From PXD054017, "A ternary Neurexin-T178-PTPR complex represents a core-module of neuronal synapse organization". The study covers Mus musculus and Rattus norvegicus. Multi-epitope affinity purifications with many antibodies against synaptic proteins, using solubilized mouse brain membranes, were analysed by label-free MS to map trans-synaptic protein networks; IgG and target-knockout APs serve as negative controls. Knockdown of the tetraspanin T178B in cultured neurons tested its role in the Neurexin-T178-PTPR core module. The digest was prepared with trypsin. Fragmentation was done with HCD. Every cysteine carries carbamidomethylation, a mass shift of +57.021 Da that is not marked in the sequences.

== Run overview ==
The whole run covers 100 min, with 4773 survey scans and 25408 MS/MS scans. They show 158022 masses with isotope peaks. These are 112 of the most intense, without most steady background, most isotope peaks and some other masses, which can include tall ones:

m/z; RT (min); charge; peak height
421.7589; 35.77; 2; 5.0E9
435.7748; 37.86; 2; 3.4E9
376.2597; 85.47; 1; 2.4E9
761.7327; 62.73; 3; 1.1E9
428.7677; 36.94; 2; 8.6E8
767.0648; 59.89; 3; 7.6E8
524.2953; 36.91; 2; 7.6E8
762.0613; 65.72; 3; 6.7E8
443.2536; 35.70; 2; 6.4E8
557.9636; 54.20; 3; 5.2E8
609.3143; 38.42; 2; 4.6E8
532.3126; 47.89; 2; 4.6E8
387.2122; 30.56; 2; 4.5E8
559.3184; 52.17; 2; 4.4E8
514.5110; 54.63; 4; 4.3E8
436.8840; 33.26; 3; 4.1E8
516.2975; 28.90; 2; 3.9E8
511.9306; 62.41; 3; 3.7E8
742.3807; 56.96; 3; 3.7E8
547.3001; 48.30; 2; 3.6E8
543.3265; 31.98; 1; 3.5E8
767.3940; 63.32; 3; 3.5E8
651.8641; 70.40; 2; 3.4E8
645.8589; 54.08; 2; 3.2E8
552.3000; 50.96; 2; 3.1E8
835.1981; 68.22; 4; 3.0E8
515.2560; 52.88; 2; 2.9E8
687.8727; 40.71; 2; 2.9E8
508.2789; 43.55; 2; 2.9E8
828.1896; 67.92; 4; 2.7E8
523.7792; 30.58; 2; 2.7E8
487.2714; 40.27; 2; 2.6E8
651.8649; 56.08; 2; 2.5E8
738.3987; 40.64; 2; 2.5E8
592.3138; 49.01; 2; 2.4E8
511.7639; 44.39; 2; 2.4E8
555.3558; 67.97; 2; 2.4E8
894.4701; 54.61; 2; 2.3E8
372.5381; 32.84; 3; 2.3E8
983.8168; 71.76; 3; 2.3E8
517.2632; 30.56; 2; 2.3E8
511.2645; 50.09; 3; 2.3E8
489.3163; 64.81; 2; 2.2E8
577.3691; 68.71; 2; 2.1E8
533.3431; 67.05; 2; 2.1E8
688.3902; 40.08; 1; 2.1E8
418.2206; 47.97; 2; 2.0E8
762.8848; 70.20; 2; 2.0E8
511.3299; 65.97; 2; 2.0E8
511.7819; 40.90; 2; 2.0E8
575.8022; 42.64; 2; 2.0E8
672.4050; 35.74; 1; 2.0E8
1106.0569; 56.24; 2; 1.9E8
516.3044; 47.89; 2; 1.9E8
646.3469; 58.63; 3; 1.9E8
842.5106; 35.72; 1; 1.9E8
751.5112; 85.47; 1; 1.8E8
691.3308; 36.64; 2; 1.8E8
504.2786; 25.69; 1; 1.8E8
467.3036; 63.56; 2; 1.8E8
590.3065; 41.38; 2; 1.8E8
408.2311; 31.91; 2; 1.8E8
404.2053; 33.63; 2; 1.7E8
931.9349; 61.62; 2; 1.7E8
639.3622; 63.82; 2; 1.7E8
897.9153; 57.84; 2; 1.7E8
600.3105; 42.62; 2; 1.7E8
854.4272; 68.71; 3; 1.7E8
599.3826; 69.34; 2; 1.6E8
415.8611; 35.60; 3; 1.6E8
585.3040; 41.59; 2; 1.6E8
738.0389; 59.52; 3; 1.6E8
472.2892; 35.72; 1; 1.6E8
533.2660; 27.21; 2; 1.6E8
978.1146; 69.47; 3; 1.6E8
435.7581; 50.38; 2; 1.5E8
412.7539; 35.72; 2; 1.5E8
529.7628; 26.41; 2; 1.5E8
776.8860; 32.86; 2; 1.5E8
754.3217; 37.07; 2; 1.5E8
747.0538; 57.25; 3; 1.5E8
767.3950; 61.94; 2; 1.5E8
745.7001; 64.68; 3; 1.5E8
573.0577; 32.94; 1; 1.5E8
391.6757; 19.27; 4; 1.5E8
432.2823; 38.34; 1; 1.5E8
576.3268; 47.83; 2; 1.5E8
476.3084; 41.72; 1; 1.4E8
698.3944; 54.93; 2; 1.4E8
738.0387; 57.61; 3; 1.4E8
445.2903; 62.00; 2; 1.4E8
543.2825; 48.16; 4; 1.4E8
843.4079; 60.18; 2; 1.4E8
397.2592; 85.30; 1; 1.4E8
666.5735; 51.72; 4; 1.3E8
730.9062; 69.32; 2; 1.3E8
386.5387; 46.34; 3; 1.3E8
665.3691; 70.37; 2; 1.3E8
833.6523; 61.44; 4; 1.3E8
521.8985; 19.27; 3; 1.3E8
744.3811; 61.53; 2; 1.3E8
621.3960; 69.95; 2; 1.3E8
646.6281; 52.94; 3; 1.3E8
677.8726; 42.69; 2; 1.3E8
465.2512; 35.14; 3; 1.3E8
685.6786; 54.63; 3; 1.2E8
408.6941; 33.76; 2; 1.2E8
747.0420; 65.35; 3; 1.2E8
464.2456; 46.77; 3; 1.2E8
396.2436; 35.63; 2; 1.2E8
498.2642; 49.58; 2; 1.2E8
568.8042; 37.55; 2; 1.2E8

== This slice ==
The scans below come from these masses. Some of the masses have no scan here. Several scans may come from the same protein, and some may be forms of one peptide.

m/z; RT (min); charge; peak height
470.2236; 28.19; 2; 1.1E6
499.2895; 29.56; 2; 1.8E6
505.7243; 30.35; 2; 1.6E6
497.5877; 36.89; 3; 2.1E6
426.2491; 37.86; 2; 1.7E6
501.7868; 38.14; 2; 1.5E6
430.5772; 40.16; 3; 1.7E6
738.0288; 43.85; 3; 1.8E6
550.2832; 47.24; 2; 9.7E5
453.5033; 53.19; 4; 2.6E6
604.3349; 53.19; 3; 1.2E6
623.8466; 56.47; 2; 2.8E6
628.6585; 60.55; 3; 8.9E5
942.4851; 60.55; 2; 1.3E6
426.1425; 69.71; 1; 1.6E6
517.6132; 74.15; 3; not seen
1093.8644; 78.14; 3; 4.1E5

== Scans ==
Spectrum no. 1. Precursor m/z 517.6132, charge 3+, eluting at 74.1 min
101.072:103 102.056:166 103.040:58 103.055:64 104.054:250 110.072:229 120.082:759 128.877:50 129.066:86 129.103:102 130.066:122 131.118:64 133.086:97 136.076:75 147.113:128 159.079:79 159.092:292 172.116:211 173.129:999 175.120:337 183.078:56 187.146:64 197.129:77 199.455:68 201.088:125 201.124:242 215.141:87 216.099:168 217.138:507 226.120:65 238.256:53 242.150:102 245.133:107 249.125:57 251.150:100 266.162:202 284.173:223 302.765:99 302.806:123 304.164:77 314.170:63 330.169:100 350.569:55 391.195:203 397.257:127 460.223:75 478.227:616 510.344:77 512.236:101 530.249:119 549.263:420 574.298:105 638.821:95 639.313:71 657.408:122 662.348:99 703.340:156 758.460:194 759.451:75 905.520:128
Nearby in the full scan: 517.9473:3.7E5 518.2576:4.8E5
Matches:
1. MLTNWFTFLLHK (99%)
Protein: Plexin-A3 (Plxna3, D3ZPX4, Rattus norvegicus)
Peak annotations:
M immonium	104.054
H immonium	110.072
F immonium	120.082
y1-H2O+	129.103
y1+	147.113
W immonium	159.092
a2+	217.138
b2+	245.133
y2-H2O+	266.162
y2+	284.173
y3+	397.257
b4+	460.223
y4+	510.344
y5+	657.408
y6+	758.460
y7+	905.520

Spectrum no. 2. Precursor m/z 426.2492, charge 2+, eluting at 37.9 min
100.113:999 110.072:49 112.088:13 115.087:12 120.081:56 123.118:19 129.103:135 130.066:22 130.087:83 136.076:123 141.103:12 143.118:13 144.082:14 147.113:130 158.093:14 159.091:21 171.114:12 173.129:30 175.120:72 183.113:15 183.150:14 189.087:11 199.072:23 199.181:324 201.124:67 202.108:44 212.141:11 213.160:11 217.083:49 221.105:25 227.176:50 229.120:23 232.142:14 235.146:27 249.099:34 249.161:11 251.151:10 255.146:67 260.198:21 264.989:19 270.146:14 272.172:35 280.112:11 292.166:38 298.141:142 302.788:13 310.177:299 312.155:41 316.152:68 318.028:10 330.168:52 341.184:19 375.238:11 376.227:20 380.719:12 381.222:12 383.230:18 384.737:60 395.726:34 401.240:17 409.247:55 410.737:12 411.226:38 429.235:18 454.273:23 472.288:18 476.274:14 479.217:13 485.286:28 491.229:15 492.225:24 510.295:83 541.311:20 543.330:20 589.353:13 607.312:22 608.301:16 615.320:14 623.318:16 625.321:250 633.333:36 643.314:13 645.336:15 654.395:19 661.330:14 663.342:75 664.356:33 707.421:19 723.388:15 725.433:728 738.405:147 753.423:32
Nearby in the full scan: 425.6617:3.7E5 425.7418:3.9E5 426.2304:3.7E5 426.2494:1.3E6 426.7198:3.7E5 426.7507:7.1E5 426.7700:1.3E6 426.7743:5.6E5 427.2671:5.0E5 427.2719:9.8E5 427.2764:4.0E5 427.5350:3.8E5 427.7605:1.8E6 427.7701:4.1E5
Matches:
1. LLDTVYK (99%)
Protein: Plexin-A3 (Plxna3, D3ZPX4, Rattus norvegicus)
Peak annotations:
y1-H2O+	129.103
y1-NH3+	130.087
Y immonium	136.076
y1+	147.113
a2+	199.181
b2+	227.176
y2-H2O+	292.166
int DTV-H2O	298.141
y2+	310.177
int LDT-H2O	312.155
int DTV	316.152
int LDT	330.168
y3+	409.247
int LDTV	429.235
int DTVY	479.217
y4+	510.295
y5-H2O+	607.312
y5-NH3+	608.301
y5+	625.321
y6+	738.405

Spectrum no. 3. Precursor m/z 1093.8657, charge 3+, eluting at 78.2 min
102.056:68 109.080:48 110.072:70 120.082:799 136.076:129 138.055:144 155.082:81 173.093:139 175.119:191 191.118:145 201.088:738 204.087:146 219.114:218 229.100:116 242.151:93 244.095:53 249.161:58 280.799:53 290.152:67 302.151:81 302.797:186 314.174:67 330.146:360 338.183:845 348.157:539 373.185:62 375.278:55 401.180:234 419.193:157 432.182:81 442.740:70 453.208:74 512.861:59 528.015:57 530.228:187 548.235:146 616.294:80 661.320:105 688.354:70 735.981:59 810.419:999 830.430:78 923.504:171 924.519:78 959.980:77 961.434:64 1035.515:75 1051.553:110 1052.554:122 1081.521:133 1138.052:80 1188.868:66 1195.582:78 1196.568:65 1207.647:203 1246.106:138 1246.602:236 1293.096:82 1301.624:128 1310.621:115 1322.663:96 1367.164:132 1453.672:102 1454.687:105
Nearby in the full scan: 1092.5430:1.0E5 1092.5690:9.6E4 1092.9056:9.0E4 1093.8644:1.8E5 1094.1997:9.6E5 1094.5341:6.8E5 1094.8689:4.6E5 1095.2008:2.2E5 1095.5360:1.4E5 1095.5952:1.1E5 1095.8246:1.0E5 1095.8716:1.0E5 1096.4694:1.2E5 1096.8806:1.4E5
Matches:
1. EAFAELQTDINELTNHMDGVQIPFLDYR (99%)
Protein: Plexin-A3 (Plxna3, D3ZPX4, Rattus norvegicus)
Peak annotations:
a1+	102.056
H immonium	110.072
F immonium	120.082
Y immonium	136.076
a2+	173.093
y1+	175.119
int AF-CO	191.118
b2+	201.088
int AF	219.114
int LQ	242.151
int NE	244.095
int AFA	290.152
int AEL	314.174
b3-H2O+	330.146
y2+	338.183
b3+	348.157
b4-H2O+	401.180
b4+	419.193
y3+	453.208
b5-H2O+	530.228
b5+	548.235
b6+	661.320
y6+	810.419
y7+	923.504
y16++	959.980
y8+	1051.553
y8+ isotope	1052.554
y18++	1081.521
y19++	1138.052
y20++	1195.582
y10+	1207.647
y21++	1246.106
y21++ isotope	1246.602
y22-NH3++	1301.624
y11+	1322.663

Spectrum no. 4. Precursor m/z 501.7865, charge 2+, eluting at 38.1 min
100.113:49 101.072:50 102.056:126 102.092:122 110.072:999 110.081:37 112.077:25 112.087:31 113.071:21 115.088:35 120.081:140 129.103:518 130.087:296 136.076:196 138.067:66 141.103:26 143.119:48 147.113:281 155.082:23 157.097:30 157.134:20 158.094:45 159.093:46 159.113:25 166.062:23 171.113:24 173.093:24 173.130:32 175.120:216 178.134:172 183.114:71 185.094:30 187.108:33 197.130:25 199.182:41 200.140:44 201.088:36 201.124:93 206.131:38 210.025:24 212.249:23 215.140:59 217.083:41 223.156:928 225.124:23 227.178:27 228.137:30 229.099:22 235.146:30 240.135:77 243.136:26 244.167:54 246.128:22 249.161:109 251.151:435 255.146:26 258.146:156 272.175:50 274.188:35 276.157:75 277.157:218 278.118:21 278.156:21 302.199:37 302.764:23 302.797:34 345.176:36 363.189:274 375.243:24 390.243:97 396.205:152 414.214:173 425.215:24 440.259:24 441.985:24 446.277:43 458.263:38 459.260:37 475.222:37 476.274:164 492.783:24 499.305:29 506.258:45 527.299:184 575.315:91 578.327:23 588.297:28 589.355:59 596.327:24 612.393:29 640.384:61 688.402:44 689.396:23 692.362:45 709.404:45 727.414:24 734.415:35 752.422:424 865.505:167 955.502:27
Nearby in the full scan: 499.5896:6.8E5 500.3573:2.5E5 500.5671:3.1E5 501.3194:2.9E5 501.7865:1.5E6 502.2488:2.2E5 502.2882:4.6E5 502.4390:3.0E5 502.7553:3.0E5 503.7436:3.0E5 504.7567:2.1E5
Matches:
1. HIYLLSEK (99%)
Protein: Plexin-A3 (Plxna3, D3ZPX4, Rattus norvegicus)
Peak annotations:
E immonium	102.056
H immonium	110.072
y1-H2O+	129.103
y1-NH3+	130.087
Y immonium	136.076
y1+	147.113
int LS-CO	173.130
int LS-H2O	183.114
int LL-CO	199.182
int LS	201.124
int SE	217.083
a2+	223.156
int LL	227.178
int IY-CO	249.161
b2+	251.151
b4-H2O++	255.146
y2-H2O+	258.146
y2+	276.157
int IY	277.157
y3-H2O+	345.176
y3+	363.189
int IYL	390.243
b3-H2O+	396.205
b3+	414.214
y4-H2O+	458.263
y4+	476.274
parent-H2O++	492.783
a4+	499.305
b4+	527.299
y5+	589.355
a5+	612.393
b5+	640.384
b6-H2O+	709.404
b6+	727.414
y6-H2O+	734.415
y6+	752.422
y7+	865.505

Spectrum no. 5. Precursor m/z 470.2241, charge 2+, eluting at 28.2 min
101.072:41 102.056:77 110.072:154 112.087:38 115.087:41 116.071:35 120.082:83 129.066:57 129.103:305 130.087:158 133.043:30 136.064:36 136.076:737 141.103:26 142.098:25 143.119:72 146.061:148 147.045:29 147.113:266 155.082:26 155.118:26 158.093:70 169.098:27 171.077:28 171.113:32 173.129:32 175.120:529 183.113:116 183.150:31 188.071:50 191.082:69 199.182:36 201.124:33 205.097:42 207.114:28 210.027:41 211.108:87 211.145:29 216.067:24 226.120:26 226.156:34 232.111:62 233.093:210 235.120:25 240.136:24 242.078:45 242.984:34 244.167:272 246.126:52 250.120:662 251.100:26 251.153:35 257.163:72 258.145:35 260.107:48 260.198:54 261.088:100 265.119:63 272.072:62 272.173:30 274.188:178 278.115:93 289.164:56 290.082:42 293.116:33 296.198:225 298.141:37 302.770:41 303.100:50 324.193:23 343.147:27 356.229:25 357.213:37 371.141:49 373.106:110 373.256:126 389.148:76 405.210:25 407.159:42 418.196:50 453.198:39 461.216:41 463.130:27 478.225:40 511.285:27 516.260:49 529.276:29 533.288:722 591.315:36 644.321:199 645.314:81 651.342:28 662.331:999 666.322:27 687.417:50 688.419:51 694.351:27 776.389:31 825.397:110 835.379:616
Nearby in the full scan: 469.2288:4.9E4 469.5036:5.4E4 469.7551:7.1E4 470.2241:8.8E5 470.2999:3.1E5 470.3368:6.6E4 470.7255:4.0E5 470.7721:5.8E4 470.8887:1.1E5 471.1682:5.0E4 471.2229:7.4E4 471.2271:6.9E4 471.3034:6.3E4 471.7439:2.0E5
Matches:
1. NYECVVR (99%)
Protein: Plexin-A3 (Plxna3, D3ZPX4, Rattus norvegicus)
Peak annotations:
E immonium	102.056
R-NH3 immonium	112.087
C(cam) immonium	133.043
Y immonium	136.076
y1-NH3+	158.093
y1+	175.120
a2+	250.120
y2-NH3+	257.163
b2-H2O+	260.107
b2-NH3+	261.088
int YE-CO	265.119
int EC-H2O	272.072
y2+	274.188
b2+	278.115
int EC	290.082
int YE	293.116
y3-NH3+	356.229
y3+	373.256
b3-H2O+	389.148
b3+	407.159
parent-H2O++	461.216
y4-NH3+	516.260
y4+	533.288
y5-H2O+	644.321
y5+	662.331
y6+	825.397

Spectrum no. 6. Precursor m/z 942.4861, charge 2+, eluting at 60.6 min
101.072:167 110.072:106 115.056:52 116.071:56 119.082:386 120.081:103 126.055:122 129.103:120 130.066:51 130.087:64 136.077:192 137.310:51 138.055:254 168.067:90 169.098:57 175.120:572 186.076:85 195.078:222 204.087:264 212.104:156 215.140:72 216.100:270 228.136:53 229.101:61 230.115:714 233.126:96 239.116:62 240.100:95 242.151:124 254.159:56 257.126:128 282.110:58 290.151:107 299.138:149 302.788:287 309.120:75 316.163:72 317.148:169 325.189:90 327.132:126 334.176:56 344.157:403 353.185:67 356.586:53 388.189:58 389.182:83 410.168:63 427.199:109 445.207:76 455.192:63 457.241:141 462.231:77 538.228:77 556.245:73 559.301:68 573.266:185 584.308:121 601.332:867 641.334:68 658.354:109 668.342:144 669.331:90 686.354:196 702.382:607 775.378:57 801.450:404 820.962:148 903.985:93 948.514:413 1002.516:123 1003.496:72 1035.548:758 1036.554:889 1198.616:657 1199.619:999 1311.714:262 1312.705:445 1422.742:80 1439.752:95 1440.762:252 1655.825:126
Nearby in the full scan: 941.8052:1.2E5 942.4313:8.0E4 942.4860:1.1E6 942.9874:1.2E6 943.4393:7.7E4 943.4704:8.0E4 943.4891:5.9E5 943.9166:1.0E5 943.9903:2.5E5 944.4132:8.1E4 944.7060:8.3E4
Matches:
1. TQSQQLYSFVTPTLDR (99%)
Protein: Plexin-A3 (Plxna3, D3ZPX4, Rattus norvegicus)
Peak annotations:
Q immonium	101.072
F immonium	120.081
Y immonium	136.077
y1+	175.120
b2-H2O+	212.104
int TL	215.140
int QS	216.100
b2+	230.115
int QL	242.151
int QQ	257.126
y2+	290.151
b3-H2O+	299.138
b3+	317.148
int SFV	334.176
int QSQ	344.157
b4-H2O+	427.199
b4+	445.207
int SQQL	457.241
b5-NH3+	556.245
b5+	573.266
y5-NH3+	584.308
y5+	601.332
a6+	658.354
b6-H2O+	668.342
b6-NH3+	669.331
b6+	686.354
y6+	702.382
y7+	801.450
y8+	948.514
y9+	1035.548
y9+ isotope	1036.554
y10+	1198.616
y11+	1311.714
y12-NH3+	1422.742
y12+	1439.752

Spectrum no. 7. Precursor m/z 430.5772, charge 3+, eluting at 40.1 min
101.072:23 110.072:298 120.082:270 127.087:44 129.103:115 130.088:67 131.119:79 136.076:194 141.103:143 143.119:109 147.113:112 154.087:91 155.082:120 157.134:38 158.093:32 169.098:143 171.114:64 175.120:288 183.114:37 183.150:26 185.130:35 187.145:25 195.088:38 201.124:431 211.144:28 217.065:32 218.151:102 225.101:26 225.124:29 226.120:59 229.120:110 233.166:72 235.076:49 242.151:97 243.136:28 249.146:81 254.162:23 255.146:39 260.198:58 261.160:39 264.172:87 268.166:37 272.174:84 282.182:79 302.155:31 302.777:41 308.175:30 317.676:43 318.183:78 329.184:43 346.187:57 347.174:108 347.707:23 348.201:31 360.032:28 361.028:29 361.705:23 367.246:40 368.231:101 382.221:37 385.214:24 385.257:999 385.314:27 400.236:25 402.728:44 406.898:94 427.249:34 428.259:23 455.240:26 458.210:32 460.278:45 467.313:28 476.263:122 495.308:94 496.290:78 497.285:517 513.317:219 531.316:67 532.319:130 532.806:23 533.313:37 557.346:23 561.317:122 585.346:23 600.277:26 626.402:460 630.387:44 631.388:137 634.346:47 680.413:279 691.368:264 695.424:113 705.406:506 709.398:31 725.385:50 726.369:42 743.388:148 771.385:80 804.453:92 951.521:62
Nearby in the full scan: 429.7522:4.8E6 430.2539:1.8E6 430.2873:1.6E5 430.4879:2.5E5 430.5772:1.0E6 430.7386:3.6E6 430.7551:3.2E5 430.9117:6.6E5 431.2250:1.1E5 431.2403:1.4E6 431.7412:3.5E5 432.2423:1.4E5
Matches:
1. APGIFLGHPQPR (99%)
Protein: Plexin-A3 (Plxna3, D3ZPX4, Rattus norvegicus)
Peak annotations:
Q immonium	101.072
H immonium	110.072
F immonium	120.082
a2+	141.103
y1-NH3+	158.093
b2+	169.098
y1+	175.120
b3+	226.120
y4++	249.146
y2-H2O+	254.162
y2-NH3+	255.146
int PGI	268.166
y2+	272.174
int LGH	308.175
y5++	317.676
int GIF	318.183
y6++	346.187
y3-H2O+	382.221
y3+	400.236
y7++	402.728
y11+++	406.898
int FLGH	455.240
y8++	476.263
y4+	497.285
y9++	532.806
y10++	561.317
int PGIFLG	585.346
y5+	634.346
y6+	691.368
y7+	804.453
y8+	951.521

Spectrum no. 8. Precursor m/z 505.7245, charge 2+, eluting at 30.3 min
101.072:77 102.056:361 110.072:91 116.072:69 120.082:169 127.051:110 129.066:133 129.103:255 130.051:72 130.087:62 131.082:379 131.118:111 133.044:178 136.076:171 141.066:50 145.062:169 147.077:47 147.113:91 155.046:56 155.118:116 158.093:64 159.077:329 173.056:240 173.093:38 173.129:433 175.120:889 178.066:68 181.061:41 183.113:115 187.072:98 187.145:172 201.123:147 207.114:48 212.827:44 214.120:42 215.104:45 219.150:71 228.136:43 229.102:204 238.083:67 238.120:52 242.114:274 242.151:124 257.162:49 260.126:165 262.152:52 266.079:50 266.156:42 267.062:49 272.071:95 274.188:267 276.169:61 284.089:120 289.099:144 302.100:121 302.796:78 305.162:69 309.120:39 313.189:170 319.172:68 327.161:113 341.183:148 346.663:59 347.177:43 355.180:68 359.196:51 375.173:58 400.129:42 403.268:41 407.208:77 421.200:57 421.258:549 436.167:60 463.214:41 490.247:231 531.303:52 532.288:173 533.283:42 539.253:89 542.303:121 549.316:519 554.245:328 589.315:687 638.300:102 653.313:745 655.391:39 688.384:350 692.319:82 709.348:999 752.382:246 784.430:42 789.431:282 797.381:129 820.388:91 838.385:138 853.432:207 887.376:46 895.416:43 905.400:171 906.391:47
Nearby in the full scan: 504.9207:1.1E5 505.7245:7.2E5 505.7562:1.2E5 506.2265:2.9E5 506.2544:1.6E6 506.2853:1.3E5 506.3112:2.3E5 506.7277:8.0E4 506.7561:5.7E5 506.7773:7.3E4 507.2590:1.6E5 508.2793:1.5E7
Matches:
1. DGECQFVR (99%)
Protein: Plexin-A3 (Plxna3, D3ZPX4, Rattus norvegicus)
Peak annotations:
Q immonium	101.072
E immonium	102.056
F immonium	120.082
C(cam) immonium	133.044
a2+	145.062
b2-H2O+	155.046
y1-NH3+	158.093
b2+	173.056
y1+	175.120
y2-NH3+	257.162
y2+	274.188
b3-H2O+	284.089
b3+	302.100
y5-NH3++	346.663
y5++	355.180
y3+	421.258
int CQF	436.167
y4-H2O+	531.303
y4-NH3+	532.288
y4+	549.316
y5-NH3+	692.319
y5+	709.348
y6-H2O+	820.388
y6+	838.385
y7+	895.416
Further peaks fit a co-eluting peptide: SATVVM(+15.99)MTR, charge 2, m/z 506.25; its peaks: b2+ 159.077, b3+ 260.126, y2+ 276.169, b4+ 359.196, y3+ 407.208, y4+ 554.245, y5+ 653.313, y6+ 752.382, y7+ 853.432

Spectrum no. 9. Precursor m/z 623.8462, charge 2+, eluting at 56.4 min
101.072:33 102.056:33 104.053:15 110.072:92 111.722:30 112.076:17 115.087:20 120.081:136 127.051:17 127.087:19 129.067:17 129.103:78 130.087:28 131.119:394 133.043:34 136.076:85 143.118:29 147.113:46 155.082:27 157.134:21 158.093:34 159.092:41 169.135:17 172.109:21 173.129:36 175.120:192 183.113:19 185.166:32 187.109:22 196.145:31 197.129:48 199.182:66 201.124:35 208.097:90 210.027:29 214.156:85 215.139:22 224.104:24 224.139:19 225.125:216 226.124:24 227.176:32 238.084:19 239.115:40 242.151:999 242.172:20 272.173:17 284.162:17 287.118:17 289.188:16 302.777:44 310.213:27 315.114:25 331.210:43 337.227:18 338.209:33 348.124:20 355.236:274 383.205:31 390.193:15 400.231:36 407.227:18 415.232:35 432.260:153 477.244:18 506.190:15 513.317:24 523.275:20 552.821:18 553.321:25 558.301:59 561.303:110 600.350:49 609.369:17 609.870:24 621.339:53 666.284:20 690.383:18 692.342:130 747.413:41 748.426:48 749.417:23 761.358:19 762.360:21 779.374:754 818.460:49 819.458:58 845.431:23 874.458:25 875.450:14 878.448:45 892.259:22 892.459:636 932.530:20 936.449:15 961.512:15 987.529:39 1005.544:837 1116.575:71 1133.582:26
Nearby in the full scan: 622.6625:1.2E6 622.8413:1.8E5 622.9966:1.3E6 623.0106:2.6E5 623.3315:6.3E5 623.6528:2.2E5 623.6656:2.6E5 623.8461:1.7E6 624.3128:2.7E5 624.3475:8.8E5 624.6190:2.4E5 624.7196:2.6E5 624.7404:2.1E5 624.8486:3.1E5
Matches:
1. LQLLSMETGVR (99%)
Protein: Plexin-A3 (Plxna3, D3ZPX4, Rattus norvegicus)
Peak annotations:
Q immonium	101.072
E immonium	102.056
M immonium	104.053
y1-NH3+	158.093
int LS-CO	173.129
y1+	175.120
int LS-H2O	183.113
int LL-CO	199.182
int LS	201.124
a2+	214.156
b2-H2O+	224.139
b2-NH3+	225.125
int LL	227.176
b2+	242.151
y3+	331.210
b3-H2O+	337.227
b3-NH3+	338.209
int SME	348.124
b3+	355.236
y7++	390.193
y4-NH3+	415.232
y4+	432.260
y10-H2O++	558.301
y5+	561.303
y6+	692.342
y7-H2O+	761.358
y7+	779.374
y8-H2O+	874.458
y8+	892.459
y9-H2O+	987.529
y9+	1005.544
y10-NH3+	1116.575
Further peaks fit a co-eluting peptide: THPSVVPGCIAFSLPQR, charge 3, m/z 622.66; its peaks: b2+ 239.115, y3+ 400.231, y4+ 513.317, y5+ 600.350, b6+ 621.339, y7+ 818.460

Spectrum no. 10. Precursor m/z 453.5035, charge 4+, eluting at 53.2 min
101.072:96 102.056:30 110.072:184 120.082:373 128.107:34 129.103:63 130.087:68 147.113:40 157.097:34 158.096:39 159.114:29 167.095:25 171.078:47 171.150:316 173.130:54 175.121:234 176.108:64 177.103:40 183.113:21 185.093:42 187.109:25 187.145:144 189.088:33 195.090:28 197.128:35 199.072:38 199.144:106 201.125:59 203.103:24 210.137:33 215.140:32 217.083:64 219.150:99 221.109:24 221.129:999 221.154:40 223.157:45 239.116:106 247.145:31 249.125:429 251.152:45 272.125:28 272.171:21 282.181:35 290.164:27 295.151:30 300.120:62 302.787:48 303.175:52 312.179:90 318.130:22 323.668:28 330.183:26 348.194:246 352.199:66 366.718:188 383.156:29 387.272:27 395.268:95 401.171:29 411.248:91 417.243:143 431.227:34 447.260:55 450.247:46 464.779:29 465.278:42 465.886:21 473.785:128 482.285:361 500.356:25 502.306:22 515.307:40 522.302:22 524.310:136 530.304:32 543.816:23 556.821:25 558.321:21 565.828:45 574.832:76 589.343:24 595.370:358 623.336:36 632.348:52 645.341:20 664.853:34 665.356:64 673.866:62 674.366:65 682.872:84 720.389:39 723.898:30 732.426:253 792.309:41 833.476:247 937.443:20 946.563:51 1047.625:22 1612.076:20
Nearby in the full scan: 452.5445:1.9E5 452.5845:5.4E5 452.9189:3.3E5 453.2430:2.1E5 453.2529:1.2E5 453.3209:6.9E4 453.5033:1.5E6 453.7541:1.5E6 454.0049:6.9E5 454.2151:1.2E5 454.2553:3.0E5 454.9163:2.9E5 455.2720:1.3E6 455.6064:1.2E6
Matches:
1. TFVVTDTTLTHLAVHR (99%)
Protein: Plexin-A3 (Plxna3, D3ZPX4, Rattus norvegicus)
Peak annotations:
H immonium	110.072
F immonium	120.082
int VV-CO	171.150
int VT-CO	173.130
y1+	175.121
int VT-H2O	183.113
int TT-H2O	185.093
int TL-CO	187.145
int TD-CO	189.088
int TL-H2O	197.128
int TD-H2O	199.072
int VV	199.144
int VT	201.125
int TT	203.103
int TL	215.140
int TD	217.083
int FV-CO	219.150
a2+	221.129
int HL-CO	223.157
int TH	239.116
int FV	247.145
b2+	249.125
int HL	251.152
y2-NH3+	295.151
int TDT-H2O	300.120
y2+	312.179
int TDT	318.130
b3-H2O+	330.183
b3+	348.194
int LTH	352.199
y6++	366.718
y3+	411.248
y7++	417.243
b4+	447.260
y8-H2O++	464.779
y8++	473.785
y4+	482.285
y9-H2O++	515.307
y9++	524.310
b5-H2O+	530.304
y10-H2O++	565.828
y10++	574.832
y5+	595.370
y11-H2O++	623.336
y11++	632.348
b12++	665.356
y12-H2O++	673.866
y12-H2O++ isotope	674.366
y12++	682.872
y13-NH3++	723.898
y6+	732.426
y7+	833.476
y8+	946.563

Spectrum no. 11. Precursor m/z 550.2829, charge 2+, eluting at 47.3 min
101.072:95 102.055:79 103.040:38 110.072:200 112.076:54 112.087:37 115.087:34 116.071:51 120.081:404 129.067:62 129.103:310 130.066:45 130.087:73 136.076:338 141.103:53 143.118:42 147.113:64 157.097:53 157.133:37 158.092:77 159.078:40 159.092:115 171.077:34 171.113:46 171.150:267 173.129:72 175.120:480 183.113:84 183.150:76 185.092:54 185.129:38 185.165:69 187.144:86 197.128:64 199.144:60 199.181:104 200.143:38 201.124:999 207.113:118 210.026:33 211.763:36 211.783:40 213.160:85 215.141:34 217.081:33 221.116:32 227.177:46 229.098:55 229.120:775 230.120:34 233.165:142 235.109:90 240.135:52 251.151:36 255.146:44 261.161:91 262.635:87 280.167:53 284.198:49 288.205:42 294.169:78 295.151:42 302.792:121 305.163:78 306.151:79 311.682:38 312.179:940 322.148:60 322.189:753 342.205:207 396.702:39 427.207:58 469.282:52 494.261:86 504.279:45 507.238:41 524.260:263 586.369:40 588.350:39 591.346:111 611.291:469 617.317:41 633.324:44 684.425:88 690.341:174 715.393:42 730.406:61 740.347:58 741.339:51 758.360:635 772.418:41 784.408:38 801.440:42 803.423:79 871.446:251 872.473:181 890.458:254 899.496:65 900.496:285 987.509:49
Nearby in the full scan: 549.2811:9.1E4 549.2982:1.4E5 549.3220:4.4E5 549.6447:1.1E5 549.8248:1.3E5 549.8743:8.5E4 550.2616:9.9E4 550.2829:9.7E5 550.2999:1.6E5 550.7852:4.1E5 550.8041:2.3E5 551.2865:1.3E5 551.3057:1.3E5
Matches:
1. DLLFSPDHR (99%)
Protein: Plexin-A3 (Plxna3, D3ZPX4, Rattus norvegicus)
Peak annotations:
H immonium	110.072
R-NH3 immonium	112.087
F immonium	120.081
int SP-CO	157.097
y1-NH3+	158.092
y1+	175.120
int SP	185.092
int LL-CO	199.181
a2+	201.124
int FS-CO	207.113
int LL	227.177
b2+	229.120
int LF-CO	233.165
int FS	235.109
int LF	261.161
y4++	262.635
y2-H2O+	294.169
y2-NH3+	295.151
y5++	306.151
y2+	312.179
b3+	342.205
y3+	427.207
y4-NH3+	507.238
y4+	524.260
y5+	611.291
y6-H2O+	740.347
y6-NH3+	741.339
y6+	758.360
y7+	871.446

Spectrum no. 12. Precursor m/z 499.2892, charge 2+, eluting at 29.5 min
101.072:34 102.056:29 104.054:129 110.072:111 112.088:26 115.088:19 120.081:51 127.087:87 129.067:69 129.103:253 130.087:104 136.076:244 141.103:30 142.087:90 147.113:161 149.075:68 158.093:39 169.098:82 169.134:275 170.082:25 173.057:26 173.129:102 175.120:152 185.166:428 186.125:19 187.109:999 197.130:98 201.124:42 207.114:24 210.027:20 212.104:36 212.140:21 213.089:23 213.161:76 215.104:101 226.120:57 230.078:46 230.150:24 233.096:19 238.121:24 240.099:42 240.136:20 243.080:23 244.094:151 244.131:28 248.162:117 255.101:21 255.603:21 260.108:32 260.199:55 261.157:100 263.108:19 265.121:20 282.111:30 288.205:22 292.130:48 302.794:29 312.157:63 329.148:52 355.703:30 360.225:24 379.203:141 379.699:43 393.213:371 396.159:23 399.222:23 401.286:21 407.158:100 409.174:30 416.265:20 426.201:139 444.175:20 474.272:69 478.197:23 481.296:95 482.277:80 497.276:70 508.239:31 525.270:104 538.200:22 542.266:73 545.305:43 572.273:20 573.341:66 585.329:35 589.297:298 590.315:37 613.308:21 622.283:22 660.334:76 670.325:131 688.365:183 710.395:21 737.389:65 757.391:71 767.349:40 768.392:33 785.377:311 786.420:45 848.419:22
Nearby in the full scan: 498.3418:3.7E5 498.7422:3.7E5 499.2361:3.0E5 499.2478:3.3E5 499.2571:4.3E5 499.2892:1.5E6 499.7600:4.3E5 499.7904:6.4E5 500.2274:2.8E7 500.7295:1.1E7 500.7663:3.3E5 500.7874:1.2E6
Matches:
1. LVPVDNVNK (99%)
Protein: Plexin-A3 (Plxna3, D3ZPX4, Rattus norvegicus)
Peak annotations:
y1-H2O+	129.103
y1-NH3+	130.087
y1+	147.113
a2+	185.166
b2+	213.161
y2-NH3+	244.131
y2+	261.157
int PVD	312.157
int VDN	329.148
y3+	360.225
y7++	393.213
int PVDN	426.201
y4+	474.272
int PVDNV	525.270
y5-NH3+	572.273
y5+	589.297
y6+	688.365
y7-NH3+	768.392
Further peaks fit a co-eluting peptide: DVDGAYMTK, charge 2, m/z 500.23; its peaks: b2+ 215.104, y2+ 248.162, y3+ 379.203, y4+ 542.266, y5+ 613.308, y6+ 670.325

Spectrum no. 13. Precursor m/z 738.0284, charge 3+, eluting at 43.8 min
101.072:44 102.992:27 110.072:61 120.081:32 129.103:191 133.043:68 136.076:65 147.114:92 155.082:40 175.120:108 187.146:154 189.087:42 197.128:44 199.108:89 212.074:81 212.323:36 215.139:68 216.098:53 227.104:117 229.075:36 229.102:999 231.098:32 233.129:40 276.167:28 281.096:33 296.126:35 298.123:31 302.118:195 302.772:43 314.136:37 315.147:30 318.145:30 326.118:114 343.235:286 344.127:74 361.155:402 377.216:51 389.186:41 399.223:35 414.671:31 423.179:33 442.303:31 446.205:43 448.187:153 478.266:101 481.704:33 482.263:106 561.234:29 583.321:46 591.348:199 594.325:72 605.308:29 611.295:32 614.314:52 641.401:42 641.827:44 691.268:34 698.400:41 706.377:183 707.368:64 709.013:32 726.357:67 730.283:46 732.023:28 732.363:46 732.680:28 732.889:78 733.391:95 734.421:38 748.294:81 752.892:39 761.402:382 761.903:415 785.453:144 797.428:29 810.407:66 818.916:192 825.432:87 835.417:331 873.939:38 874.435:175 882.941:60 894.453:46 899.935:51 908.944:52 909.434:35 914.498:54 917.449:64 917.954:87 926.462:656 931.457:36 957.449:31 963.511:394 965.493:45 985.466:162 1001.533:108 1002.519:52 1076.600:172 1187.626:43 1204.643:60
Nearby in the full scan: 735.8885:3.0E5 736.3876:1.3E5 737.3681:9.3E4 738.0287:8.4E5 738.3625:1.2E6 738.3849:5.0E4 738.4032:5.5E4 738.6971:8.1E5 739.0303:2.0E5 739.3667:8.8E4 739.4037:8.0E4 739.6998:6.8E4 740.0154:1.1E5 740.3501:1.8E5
Matches:
1. TLTLHCVCPESEGSAQVPVK (90%)
Protein: Plexin-A3 (Plxna3, D3ZPX4, Rattus norvegicus)
Peak annotations:
Q immonium	101.072
H immonium	110.072
y1-H2O+	129.103
C(cam) immonium	133.043
y1+	147.114
a2+	187.146
b2-H2O+	197.128
b2+	215.139
y3+	343.235
y4+	442.303
y12-H2O++	605.308
y12++	614.314
y6+	641.401
b6+	726.357
parent-H2O+++	732.023
parent-NH3+++	732.363
y8+	785.453
b7+	825.432
y9+	914.498
b8+	985.466
y10+	1001.533

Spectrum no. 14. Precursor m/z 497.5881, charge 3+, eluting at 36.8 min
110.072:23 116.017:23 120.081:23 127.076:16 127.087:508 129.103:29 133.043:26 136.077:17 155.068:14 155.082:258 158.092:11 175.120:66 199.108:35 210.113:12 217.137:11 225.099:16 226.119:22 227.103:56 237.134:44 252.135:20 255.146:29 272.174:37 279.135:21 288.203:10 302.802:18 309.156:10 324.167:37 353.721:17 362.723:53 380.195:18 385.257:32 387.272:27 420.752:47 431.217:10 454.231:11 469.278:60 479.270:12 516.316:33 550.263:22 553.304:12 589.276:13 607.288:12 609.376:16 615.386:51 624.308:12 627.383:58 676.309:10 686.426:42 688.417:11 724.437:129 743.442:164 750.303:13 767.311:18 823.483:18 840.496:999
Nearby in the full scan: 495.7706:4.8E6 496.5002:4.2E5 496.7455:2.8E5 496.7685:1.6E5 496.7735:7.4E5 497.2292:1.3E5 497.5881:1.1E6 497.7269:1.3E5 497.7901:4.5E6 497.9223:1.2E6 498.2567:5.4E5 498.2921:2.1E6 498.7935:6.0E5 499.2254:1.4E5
Matches:
1. VHSPEGCPEILPR (99%)
Protein: Plexin-A3 (Plxna3, D3ZPX4, Rattus norvegicus)
Peak annotations:
H immonium	110.072
C(cam) immonium	133.043
y1-NH3+	158.092
y1+	175.120
b2+	237.134
y2-NH3+	255.146
y2+	272.174
b3+	324.167
y6-H2O++	353.721
y6++	362.723
y3+	385.257
b5+	550.263
b6-H2O+	589.276
b6+	607.288
y5-H2O+	609.376
y5+	627.383
y6+	724.437
b7+	767.311
Further peaks fit a co-eluting peptide: GPPGAVEVIR, charge 2, m/z 497.79; its peaks: b2+ 155.082, b3+ 252.135, y2+ 288.203, b4+ 309.156, b5+ 380.195, y3+ 387.272, y4+ 516.316, y5+ 615.386, y6+ 686.426, y7+ 743.442, y8+ 840.496

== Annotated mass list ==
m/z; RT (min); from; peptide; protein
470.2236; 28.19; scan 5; NYECVVR; Plxna3
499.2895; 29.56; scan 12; LVPVDNVNK; Plxna3
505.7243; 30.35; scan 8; DGECQFVR; Plxna3
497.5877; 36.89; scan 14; VHSPEGCPEILPR; Plxna3
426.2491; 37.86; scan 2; LLDTVYK; Plxna3
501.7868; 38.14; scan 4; HIYLLSEK; Plxna3
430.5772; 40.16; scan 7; APGIFLGHPQPR; Plxna3
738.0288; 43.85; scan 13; TLTLHCVCPESEGSAQVPVK; Plxna3
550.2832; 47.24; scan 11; DLLFSPDHR; Plxna3
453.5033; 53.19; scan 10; TFVVTDTTLTHLAVHR; Plxna3
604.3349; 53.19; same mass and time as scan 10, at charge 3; TFVVTDTTLTHLAVHR; Plxna3
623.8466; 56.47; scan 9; LQLLSMETGVR; Plxna3
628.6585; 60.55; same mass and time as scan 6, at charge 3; TQSQQLYSFVTPTLDR; Plxna3
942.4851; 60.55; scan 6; TQSQQLYSFVTPTLDR; Plxna3
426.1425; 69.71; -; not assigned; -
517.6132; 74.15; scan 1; MLTNWFTFLLHK; Plxna3
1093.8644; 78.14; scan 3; EAFAELQTDINELTNHMDGVQIPFLDYR; Plxna3

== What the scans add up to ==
- Scans 1, 2, 3, 4, 5, 6, 7, 8, 9, 10, 11, 12, 13 and 14: 14 peptides of Plexin-A3 (Plxna3, D3ZPX4, Rattus norvegicus). These scans cover residues 26-41, 91-99, 466-482, 618-628, 678-690, 719-725, 925-940, 973-980, 1082-1093, 1274-1301, 1416-1427, 1478-1497 and 1511-1517 of its 1872 residues.